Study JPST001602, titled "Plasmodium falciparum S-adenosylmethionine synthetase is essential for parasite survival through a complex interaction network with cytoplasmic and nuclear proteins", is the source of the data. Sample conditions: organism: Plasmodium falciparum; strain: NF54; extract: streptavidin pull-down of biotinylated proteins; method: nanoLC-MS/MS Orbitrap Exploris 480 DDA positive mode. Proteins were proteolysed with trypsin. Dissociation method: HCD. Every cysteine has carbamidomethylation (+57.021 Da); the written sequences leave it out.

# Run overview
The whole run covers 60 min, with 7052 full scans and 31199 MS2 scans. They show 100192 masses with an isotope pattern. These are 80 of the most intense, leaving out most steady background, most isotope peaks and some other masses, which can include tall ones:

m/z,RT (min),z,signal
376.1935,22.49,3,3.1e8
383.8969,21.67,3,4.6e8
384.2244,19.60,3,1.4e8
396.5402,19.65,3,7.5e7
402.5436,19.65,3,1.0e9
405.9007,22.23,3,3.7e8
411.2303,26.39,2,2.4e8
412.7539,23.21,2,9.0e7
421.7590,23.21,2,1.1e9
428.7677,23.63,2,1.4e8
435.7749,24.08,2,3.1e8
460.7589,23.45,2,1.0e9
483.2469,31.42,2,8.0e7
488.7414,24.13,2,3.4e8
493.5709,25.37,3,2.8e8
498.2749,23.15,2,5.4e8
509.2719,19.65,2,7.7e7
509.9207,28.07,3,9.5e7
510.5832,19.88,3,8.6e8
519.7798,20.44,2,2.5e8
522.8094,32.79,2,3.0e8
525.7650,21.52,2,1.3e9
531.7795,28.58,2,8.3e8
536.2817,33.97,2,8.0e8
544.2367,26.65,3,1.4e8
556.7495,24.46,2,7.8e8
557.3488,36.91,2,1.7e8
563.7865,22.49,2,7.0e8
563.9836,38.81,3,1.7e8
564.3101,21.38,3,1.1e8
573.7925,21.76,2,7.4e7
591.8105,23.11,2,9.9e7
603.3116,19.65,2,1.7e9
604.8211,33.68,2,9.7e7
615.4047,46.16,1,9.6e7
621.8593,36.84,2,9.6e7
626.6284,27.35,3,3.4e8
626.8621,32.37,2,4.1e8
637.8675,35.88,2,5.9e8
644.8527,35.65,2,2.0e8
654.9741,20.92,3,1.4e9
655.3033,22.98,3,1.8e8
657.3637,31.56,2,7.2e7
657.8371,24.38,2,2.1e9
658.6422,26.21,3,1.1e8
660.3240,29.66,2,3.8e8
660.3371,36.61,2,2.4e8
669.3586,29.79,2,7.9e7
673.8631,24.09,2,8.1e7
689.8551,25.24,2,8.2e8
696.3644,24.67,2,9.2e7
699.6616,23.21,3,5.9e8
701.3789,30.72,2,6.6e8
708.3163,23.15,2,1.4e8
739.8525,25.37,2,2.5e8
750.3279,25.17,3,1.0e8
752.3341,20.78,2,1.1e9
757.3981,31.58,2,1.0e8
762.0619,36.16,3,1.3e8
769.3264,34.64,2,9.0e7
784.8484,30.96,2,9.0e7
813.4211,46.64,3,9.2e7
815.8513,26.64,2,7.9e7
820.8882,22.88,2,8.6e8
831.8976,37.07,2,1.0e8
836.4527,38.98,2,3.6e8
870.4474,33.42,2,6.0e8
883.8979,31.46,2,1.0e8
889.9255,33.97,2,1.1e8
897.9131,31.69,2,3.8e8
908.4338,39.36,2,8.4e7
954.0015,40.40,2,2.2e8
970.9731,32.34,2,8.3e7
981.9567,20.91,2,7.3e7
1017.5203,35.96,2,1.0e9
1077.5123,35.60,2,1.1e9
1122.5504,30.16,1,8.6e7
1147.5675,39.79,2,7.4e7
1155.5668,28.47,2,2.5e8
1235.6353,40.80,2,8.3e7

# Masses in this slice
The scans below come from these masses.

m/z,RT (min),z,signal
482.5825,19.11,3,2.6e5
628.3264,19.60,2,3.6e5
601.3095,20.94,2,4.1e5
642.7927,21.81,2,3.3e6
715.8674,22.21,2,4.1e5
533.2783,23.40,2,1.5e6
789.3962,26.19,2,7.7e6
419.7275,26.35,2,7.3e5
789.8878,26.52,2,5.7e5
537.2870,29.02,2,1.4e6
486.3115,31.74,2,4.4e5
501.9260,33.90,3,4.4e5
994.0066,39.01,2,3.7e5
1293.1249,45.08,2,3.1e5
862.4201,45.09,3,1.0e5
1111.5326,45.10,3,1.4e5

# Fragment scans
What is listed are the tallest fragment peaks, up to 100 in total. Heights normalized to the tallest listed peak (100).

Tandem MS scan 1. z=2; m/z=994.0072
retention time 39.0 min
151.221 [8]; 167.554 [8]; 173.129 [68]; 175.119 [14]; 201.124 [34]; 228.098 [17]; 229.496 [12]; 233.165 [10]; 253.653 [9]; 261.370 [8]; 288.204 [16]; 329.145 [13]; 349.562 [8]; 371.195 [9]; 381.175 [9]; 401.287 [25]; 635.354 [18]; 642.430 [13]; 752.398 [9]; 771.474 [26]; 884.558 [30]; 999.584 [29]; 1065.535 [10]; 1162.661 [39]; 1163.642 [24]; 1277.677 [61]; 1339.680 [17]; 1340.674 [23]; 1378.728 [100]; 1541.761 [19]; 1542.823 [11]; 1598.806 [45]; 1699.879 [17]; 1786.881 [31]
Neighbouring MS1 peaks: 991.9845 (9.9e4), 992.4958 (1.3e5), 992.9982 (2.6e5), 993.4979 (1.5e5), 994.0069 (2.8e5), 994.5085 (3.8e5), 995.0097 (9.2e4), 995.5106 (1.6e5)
Peak assignments: 175.119 = y1, 288.204 = y2, 401.287 = y3, 642.430 = y5, 771.474 = y6, 884.558 = y7, 999.584 = y8, 1277.677 = y10, 1378.728 = y11, 1598.806 = y13, 1786.881 = y15, 201.124 = b2, 371.195 = b4-H2O, 173.129 = a2
Candidate sequences: {"TVSTGYTDYDLEQIILR": "99%"}

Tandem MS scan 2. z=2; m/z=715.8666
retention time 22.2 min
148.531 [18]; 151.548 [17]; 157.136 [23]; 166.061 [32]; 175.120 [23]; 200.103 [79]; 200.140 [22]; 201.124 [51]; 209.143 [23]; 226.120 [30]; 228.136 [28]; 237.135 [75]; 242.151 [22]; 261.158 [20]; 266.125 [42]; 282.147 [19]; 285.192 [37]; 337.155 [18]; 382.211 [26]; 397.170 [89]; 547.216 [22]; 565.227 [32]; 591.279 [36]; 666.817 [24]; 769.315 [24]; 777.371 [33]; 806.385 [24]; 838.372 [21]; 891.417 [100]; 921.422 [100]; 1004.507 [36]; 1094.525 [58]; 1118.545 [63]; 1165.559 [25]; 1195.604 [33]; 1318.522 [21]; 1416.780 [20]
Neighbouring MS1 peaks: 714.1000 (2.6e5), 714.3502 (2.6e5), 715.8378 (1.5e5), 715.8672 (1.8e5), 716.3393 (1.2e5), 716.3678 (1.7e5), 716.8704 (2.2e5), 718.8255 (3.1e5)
Peak assignments: 261.158 = y2, 591.279 = y5, 777.371 = y7, 891.417 = y8, 1004.507 = y9, 1118.545 = y10, 200.103 = b3, 242.151 = internal GAL
Candidate sequences: {"AGALNINSVDNTNK": "99%"}

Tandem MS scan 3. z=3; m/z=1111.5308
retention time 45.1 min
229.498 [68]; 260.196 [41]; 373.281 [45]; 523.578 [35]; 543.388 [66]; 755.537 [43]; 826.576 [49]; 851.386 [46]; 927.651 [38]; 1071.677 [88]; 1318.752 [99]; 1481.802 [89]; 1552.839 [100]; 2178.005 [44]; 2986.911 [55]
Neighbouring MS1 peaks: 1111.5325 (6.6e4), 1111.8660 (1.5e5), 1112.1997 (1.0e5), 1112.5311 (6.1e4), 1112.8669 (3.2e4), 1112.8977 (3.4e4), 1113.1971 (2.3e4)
Peak assignments: 260.196 = y2, 373.281 = y3, 543.388 = y5, 755.537 = y7, 826.576 = y8, 1071.677 = y11, 1481.802 = y14, 1552.839 = y15
Candidate sequences: {"LFENYYSNDYEDNIAYSCGSTALVAVILK": "90%"}

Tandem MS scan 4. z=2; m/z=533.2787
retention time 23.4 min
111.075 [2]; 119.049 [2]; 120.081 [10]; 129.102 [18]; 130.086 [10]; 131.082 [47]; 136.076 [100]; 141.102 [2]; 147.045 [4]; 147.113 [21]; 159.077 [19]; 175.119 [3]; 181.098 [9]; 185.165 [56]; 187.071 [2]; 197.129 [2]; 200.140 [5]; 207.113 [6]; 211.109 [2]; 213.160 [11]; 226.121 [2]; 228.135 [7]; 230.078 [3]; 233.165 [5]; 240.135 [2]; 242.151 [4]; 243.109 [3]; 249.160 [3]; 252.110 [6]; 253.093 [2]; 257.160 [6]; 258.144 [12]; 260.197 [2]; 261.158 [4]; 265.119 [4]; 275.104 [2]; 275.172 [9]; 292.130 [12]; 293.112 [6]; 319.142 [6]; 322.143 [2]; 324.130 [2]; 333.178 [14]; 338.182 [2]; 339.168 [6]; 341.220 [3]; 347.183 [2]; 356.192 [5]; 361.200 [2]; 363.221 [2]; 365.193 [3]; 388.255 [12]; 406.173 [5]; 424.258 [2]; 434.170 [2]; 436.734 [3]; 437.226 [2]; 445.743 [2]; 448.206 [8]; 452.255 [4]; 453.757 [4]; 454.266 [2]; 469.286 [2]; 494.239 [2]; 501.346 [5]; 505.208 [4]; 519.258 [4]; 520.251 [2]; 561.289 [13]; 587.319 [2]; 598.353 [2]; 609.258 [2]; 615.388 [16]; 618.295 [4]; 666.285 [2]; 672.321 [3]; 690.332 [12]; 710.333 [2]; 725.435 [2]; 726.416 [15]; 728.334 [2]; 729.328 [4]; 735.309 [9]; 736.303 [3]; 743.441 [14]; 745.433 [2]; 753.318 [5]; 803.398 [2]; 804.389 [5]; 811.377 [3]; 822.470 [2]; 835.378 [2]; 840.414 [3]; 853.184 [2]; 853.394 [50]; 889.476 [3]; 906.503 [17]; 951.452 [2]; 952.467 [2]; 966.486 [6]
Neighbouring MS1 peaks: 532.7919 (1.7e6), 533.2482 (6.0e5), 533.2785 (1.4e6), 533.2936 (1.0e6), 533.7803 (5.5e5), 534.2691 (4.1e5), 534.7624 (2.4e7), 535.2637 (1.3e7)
Peak assignments: 147.113 = y1, 333.178 = y3, 448.206 = y4, 561.289 = y5, 690.332 = y6, 853.394 = y7, 966.486 = y8, 213.160 = b2, 129.102 = y1-H2O, 130.086 = y1-NH3, 258.144 = y2-H2O, 672.321 = y6-H2O, 835.378 = y7-H2O, 185.165 = a2, 187.071 = internal GE, 265.119 = internal YE-CO, 275.104 = internal YE-H2O, 293.112 = internal YE, 136.076 = imm Y
Candidate sequences: {"VIYELDGEK": "99%"}
Probably mixed in: SAYQNLLQK/2 at m/z 532.79, with 159.077 = b2, 275.172 = y2, 322.143 = b3, 388.255 = y3, 615.388 = y5, 743.441 = y6, 906.503 = y7

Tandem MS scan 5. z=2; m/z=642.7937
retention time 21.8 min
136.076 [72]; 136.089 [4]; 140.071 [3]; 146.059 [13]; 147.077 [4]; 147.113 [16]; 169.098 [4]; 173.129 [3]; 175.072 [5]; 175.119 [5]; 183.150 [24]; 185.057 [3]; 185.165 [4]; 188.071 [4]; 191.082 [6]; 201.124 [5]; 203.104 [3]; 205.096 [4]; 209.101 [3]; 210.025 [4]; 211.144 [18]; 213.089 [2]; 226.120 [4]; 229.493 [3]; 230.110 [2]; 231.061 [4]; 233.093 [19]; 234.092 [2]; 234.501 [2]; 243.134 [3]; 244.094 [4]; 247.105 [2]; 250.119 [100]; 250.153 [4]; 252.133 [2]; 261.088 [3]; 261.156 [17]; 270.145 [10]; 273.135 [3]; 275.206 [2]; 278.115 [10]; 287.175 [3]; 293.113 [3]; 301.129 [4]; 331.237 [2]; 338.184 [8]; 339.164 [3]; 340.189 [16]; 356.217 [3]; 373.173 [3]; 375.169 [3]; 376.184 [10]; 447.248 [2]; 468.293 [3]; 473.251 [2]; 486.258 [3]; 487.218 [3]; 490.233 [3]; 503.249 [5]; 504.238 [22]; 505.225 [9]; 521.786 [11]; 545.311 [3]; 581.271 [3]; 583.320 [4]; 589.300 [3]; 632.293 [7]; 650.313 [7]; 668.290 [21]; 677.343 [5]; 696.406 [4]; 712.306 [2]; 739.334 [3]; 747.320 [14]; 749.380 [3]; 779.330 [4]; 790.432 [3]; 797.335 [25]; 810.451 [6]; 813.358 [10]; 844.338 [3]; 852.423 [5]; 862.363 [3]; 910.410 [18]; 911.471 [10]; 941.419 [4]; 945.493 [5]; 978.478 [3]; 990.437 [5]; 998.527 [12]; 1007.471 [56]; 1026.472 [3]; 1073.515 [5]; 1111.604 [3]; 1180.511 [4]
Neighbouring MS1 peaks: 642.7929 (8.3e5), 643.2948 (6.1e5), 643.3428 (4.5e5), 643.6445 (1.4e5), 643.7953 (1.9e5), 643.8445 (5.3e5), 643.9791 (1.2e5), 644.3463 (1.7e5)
Peak assignments: 147.113 = y1, 261.156 = y2, 376.184 = y3, 505.225 = y4, 668.290 = y5, 797.335 = y6, 910.410 = y7, 1007.471 = y8, 504.238 = y8++, 278.115 = b2, 375.169 = b3, 487.218 = y4-H2O, 779.330 = y6-H2O, 990.437 = y8-NH3, 261.088 = b2-NH3, 250.119 = a2, 183.150 = internal PL-CO, 211.144 = internal PL, 243.134 = internal LE, 293.113 = internal EY, 340.189 = internal PLE, 503.249 = internal YPLE, 632.293 = internal PLEYE, 747.320 = internal PLEYED, 136.076 = imm Y
Candidate sequences: {"NYPLEYEDNK": "99%"}
Probably mixed in: SSLSTNIDHAIK/2 at m/z 643.34, with 175.072 = b2, 331.237 = y3, 468.293 = y4, 583.320 = y5, 696.406 = y6, 810.451 = y7, 998.527 = y9

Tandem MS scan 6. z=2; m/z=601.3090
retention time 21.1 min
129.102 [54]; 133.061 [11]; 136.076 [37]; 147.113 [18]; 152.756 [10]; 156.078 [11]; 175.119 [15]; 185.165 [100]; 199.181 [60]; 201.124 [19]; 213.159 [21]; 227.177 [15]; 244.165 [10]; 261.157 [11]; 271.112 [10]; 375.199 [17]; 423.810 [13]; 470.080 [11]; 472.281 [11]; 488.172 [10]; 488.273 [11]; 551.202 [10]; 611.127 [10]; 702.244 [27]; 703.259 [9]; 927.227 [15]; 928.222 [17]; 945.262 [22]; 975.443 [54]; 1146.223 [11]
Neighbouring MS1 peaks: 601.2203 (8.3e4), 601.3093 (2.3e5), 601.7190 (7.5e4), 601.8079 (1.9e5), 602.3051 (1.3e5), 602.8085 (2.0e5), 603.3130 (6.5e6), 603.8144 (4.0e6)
Peak assignments: 147.113 = y1, 261.157 = y2, 375.199 = y3, 975.443 = y8, 227.177 = b2, 129.102 = y1-H2O, 199.181 = a2
Candidate sequences: {"LLDENELNNK": "99%"}

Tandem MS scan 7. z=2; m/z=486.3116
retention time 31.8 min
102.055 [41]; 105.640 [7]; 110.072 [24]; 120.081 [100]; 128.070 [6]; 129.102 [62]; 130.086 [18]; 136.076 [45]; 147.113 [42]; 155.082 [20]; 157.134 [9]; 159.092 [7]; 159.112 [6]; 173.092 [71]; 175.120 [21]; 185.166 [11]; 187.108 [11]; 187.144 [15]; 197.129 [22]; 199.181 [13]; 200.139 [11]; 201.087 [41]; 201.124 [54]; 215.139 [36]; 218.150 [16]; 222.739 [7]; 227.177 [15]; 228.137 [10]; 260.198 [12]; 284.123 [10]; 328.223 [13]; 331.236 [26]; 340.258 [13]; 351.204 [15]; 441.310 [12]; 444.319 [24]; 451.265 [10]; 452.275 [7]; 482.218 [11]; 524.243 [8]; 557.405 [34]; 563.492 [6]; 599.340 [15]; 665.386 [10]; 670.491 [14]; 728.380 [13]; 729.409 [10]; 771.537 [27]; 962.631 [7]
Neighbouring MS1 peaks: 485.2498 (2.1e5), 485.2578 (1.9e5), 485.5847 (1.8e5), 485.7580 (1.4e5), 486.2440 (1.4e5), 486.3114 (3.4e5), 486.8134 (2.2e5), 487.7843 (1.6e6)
Peak assignments: 147.113 = y1, 218.150 = y2, 331.236 = y3, 444.319 = y4, 557.405 = y5, 670.491 = y6, 771.537 = y7, 201.087 = b2, 129.102 = y1-H2O, 130.086 = y1-NH3, 200.139 = y2-H2O, 201.124 = y2-NH3, 284.123 = b3-H2O, 173.092 = a2, 328.223 = internal TLI, 441.310 = internal TLII, 102.055 = imm E
Candidate sequences: {"AETLIILAK": "99%"}

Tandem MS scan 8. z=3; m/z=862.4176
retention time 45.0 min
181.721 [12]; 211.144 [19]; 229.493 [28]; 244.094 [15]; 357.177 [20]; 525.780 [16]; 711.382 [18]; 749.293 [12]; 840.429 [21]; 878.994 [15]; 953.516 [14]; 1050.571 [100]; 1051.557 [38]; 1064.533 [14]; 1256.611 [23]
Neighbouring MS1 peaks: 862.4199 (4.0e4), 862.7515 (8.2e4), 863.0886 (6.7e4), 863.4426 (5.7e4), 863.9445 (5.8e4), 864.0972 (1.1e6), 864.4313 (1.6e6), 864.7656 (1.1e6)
Peak assignments: 711.382 = y5, 840.429 = y6, 953.516 = y7, 1050.571 = y8, 525.780 = y8++, 211.144 = internal PL
Candidate sequences: {"AAIQNMDVESTNNFPLEFFIER": "60%"}

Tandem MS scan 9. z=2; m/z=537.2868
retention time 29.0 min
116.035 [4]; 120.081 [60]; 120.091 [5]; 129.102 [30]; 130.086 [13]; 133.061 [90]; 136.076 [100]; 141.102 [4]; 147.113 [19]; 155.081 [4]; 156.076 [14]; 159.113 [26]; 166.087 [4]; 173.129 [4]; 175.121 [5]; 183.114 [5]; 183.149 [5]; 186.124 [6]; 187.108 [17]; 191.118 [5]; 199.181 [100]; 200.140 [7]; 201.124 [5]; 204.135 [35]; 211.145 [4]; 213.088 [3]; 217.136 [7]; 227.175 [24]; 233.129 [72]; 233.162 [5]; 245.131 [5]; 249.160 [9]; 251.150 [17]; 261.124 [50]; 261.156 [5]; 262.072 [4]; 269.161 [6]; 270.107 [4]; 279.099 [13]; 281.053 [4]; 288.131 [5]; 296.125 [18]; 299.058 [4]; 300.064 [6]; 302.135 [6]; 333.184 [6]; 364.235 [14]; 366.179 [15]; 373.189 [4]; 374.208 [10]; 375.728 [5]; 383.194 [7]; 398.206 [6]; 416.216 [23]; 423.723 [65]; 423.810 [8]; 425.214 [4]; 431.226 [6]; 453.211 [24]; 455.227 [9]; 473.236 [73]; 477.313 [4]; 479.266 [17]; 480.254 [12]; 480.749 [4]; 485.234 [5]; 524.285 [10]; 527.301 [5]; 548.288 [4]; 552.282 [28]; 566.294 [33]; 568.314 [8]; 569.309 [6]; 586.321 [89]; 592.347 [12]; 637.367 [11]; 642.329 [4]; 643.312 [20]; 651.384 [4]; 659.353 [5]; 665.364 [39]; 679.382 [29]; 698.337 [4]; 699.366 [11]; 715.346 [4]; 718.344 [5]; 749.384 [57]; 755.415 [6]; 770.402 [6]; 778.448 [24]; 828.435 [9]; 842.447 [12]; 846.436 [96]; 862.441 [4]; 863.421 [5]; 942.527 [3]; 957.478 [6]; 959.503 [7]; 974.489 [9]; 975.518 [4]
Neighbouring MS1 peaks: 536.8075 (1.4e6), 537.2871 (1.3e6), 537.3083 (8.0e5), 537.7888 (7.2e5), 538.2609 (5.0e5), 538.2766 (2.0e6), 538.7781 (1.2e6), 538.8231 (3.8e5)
Peak assignments: 133.061 = y1, 296.125 = y2, 659.353 = y5, 974.489 = y8, 187.108 = b2, 302.135 = b3, 552.282 = b5, 665.364 = b6, 333.184 = b6++, 778.448 = b7, 116.035 = y1-NH3, 279.099 = y2-NH3, 642.329 = y5-NH3, 755.415 = y6-NH3, 957.478 = y8-NH3, 159.113 = a2, 524.285 = a5, 637.367 = a6, 364.235 = internal IHL, 366.179 = internal DIH, 453.211 = internal SDIH, 479.266 = internal DIHL, 527.301 = internal HLLY, 136.076 = imm Y
Candidate sequences: {"VSDIHLLYN": "99%"}

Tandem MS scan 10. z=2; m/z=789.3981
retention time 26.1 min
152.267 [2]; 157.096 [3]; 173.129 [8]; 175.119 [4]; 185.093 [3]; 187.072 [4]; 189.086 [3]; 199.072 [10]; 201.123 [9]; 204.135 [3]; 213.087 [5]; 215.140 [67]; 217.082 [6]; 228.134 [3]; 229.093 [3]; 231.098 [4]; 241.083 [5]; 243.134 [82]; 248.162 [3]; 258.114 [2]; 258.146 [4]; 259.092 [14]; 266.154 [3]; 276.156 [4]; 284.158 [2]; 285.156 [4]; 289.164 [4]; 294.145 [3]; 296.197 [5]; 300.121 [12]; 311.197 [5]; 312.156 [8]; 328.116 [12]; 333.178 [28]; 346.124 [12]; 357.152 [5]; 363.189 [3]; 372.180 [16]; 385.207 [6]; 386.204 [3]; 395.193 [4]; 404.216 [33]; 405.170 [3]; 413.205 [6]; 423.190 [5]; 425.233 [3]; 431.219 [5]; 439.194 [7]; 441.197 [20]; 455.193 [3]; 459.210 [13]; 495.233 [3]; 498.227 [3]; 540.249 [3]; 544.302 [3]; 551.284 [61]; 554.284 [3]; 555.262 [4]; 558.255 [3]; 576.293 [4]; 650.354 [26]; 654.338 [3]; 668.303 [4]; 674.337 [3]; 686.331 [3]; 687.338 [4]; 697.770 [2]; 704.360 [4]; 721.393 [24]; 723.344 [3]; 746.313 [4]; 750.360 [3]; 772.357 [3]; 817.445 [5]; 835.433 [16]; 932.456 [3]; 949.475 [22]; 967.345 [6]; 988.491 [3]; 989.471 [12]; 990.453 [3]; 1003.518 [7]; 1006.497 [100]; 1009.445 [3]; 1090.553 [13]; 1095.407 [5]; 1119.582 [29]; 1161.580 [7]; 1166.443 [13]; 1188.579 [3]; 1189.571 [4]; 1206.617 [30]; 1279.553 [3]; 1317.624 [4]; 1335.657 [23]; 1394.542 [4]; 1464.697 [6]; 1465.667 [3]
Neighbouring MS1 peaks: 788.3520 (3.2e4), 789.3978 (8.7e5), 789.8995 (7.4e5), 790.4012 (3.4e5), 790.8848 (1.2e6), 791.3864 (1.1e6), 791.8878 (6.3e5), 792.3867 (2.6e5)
Peak assignments: 276.156 = y2, 333.178 = y3, 404.216 = y4, 551.284 = y5, 650.354 = y6, 721.393 = y7, 835.433 = y8, 949.475 = y9, 1006.497 = y10, 1119.582 = y11, 1206.617 = y12, 1335.657 = y13, 1464.697 = y14, 243.134 = b2, 372.180 = b3, 459.210 = b4, 258.146 = y2-H2O, 386.204 = y4-H2O, 704.360 = y7-NH3, 932.456 = y9-NH3, 988.491 = y10-H2O, 989.471 = y10-NH3, 441.197 = b4-H2O, 554.284 = b5-H2O, 215.140 = a2, 173.129 = internal SL-CO, 187.072 = internal GE, 189.086 = internal ES-CO, 199.072 = internal ES-H2O, 201.123 = internal SL, 217.082 = internal ES, 229.093 = internal NN, 231.098 = internal EE-CO, 241.083 = internal EE-H2O, 259.092 = internal EE, 285.156 = internal LGN, 328.116 = internal EES-H2O, 346.124 = internal EES, 357.152 = internal GNNA
Candidate sequences: {"IEESLGNNAVFAGEK": "99%"}

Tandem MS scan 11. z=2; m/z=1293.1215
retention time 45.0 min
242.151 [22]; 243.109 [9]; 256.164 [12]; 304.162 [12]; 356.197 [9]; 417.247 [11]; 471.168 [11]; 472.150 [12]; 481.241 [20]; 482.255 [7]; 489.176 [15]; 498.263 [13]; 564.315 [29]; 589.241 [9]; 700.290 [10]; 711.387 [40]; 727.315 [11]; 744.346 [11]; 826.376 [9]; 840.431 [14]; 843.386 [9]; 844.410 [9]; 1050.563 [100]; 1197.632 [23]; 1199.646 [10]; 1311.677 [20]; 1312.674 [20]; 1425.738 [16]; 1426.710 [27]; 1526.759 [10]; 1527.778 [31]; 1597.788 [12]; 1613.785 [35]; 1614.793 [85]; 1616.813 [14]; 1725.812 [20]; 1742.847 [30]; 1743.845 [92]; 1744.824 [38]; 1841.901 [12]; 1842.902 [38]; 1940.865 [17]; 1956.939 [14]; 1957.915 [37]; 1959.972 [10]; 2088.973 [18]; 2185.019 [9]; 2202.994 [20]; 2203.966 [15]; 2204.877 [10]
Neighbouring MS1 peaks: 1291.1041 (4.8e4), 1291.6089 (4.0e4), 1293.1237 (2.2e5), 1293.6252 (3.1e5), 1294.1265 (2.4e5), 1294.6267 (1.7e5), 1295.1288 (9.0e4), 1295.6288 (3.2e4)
Peak assignments: 304.162 = y2, 417.247 = y3, 564.315 = y4, 711.387 = y5, 840.431 = y6, 1050.563 = y8, 1197.632 = y9, 1311.677 = y10, 1425.738 = y11, 1526.759 = y12, 1613.785 = y13, 1742.847 = y14, 1841.901 = y15, 1956.939 = y16, 256.164 = b3, 498.263 = b5, 744.346 = b7, 1725.812 = y14-NH3, 2185.019 = y18-NH3, 481.241 = b5-NH3, 727.315 = b7-NH3, 826.376 = b8-NH3, 242.151 = internal IQ, 243.109 = internal QN, 356.197 = internal IQN, 489.176 = internal QNMD, 1312.674 = y10 isotope
Candidate sequences: {"AAIQNMDVESTNNFPLEFFIER": "99%"}

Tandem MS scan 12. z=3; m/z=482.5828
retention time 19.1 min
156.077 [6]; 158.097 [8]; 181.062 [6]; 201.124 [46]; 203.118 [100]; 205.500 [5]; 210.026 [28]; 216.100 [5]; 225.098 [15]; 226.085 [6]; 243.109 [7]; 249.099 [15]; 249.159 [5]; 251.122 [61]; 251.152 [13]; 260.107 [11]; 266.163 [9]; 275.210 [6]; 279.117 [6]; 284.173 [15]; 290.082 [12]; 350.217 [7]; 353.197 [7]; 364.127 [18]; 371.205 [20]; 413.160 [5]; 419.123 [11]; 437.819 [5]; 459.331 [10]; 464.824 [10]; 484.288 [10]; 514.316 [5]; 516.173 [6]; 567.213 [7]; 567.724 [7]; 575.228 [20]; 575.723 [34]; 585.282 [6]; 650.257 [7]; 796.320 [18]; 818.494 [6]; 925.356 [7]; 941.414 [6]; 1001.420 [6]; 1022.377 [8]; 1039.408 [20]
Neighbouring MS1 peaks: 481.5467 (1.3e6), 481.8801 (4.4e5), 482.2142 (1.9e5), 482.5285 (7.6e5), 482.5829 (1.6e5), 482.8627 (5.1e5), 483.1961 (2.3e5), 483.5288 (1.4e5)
Peak assignments: 275.210 = y2, 459.331 = y4, 514.316 = y9++, 290.082 = b2, 419.123 = b3, 516.173 = b4
Candidate sequences: {"CEEPLTQEAIKK": "90%"}

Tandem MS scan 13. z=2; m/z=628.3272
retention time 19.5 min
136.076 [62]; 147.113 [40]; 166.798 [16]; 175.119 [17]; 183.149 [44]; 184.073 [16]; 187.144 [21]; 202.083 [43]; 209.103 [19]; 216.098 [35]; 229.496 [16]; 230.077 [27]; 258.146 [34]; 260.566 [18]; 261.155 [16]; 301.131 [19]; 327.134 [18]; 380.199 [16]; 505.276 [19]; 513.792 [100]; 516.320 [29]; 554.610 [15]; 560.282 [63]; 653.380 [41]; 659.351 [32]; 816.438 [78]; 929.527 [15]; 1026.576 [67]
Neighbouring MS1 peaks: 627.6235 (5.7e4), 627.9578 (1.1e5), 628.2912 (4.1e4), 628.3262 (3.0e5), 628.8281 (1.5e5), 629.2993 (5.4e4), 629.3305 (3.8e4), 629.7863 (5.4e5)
Peak assignments: 147.113 = y1, 516.320 = y4, 653.380 = y5, 816.438 = y6, 929.527 = y7, 1026.576 = y8, 513.792 = y8++, 230.077 = b2, 327.134 = b3, 258.146 = y2-NH3, 505.276 = y8-NH3++, 202.083 = a2, 301.131 = internal YH, 136.076 = imm Y
Candidate sequences: {"NDPIYHLQQK": "99%"}

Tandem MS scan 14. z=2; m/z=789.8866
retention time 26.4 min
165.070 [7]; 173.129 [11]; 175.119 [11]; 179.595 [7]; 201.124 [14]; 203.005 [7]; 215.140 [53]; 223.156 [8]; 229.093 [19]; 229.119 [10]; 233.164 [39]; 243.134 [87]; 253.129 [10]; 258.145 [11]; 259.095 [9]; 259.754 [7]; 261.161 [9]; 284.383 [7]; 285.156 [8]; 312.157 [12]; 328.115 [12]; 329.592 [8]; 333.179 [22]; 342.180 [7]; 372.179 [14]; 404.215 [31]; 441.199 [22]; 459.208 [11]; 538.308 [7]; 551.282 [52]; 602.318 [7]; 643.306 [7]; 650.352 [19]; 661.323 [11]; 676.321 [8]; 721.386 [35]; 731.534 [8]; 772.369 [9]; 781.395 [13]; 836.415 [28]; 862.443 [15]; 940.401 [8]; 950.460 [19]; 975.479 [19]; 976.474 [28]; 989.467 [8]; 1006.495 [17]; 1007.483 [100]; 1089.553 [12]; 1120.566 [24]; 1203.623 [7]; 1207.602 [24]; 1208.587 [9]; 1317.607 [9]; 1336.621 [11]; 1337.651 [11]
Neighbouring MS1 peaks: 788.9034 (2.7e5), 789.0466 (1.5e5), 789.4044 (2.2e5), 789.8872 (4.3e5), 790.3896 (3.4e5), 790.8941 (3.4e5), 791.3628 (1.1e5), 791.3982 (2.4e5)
Relative to scan 10, the neutral mass is about 0.98 Da heavier. Recurring here: scan 10's b2, b3, b4, y3, y4, y5, y6 and y7. Shifted by that mass: that scan's y8 to 836.415, y9 to 950.460, y10 to 1007.483, y11 to 1120.566, y12 to 1207.602.
Peak assignments: 333.179 = y3, 404.215 = y4, 551.282 = y5, 650.352 = y6, 721.386 = y7, 836.415 = y8, 950.460 = y9, 1007.483 = y10, 1120.566 = y11, 1207.602 = y12, 1336.621 = y13, 243.134 = b2, 372.179 = b3, 459.208 = b4, 258.145 = y2-H2O, 989.467 = y10-H2O, 441.199 = b4-H2O, 215.140 = a2, 173.129 = internal SL-CO, 201.124 = internal SL, 259.095 = internal EE, 285.156 = internal LGN
Candidate sequences: {"IEESLGNN[Deamidated]AVFAGEK": "95%"}

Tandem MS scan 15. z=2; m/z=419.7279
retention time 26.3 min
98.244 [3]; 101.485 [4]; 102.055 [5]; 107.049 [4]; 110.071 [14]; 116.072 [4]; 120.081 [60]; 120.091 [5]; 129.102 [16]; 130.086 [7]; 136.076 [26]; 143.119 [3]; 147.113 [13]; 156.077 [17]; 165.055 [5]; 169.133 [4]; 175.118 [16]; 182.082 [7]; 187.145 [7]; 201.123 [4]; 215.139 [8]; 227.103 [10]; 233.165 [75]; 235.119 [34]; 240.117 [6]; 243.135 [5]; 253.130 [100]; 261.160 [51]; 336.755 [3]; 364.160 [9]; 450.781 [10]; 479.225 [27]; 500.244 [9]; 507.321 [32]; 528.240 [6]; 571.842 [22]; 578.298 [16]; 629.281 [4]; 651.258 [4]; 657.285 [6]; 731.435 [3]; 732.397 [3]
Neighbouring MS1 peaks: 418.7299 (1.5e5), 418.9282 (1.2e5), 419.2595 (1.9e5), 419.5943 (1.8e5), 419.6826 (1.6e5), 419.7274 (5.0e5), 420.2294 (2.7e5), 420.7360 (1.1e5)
Peak assignments: nothing assigned
Candidate sequences: none found

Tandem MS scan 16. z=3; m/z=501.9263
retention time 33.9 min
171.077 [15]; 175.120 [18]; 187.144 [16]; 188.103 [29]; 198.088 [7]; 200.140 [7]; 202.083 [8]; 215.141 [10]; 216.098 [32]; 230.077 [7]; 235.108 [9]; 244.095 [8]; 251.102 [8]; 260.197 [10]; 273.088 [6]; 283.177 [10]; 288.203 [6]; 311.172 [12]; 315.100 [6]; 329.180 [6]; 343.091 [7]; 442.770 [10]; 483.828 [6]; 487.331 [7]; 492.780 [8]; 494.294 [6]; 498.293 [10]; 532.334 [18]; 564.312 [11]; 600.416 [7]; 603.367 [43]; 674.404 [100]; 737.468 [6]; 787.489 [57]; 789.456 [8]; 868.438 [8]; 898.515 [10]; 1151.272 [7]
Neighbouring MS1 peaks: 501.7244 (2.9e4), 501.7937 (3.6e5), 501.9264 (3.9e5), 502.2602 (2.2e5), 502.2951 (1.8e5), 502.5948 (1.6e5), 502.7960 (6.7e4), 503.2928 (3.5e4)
Peak assignments: 260.197 = y2, 187.144 = y3++, 487.331 = y4, 600.416 = y5, 737.468 = y6, 442.770 = y7++, 564.312 = y9++, 230.077 = b2, 498.293 = y8-NH3++, 202.083 = a2
Candidate sequences: {"NDFDQFHINLIK": "99%"}

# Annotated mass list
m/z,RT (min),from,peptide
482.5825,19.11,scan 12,CEEPLTQEAIKK
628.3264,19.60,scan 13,NDPIYHLQQK
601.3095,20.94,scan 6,LLDENELNNK
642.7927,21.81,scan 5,NYPLEYEDNK
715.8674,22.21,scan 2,AGALNINSVDNTNK
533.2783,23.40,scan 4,VIYELDGEK
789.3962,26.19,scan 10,IEESLGNNAVFAGEK
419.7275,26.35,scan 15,unassigned
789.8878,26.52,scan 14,IEESLGNN[Deamidated]AVFAGEK
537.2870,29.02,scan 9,VSDIHLLYN
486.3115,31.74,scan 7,AETLIILAK
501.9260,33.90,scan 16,NDFDQFHINLIK
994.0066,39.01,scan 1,TVSTGYTDYDLEQIILR
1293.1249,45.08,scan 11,AAIQNMDVESTNNFPLEFFIER
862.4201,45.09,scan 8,AAIQNMDVESTNNFPLEFFIER (uncertain)
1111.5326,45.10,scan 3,LFENYYSNDYEDNIAYSCGSTALVAVILK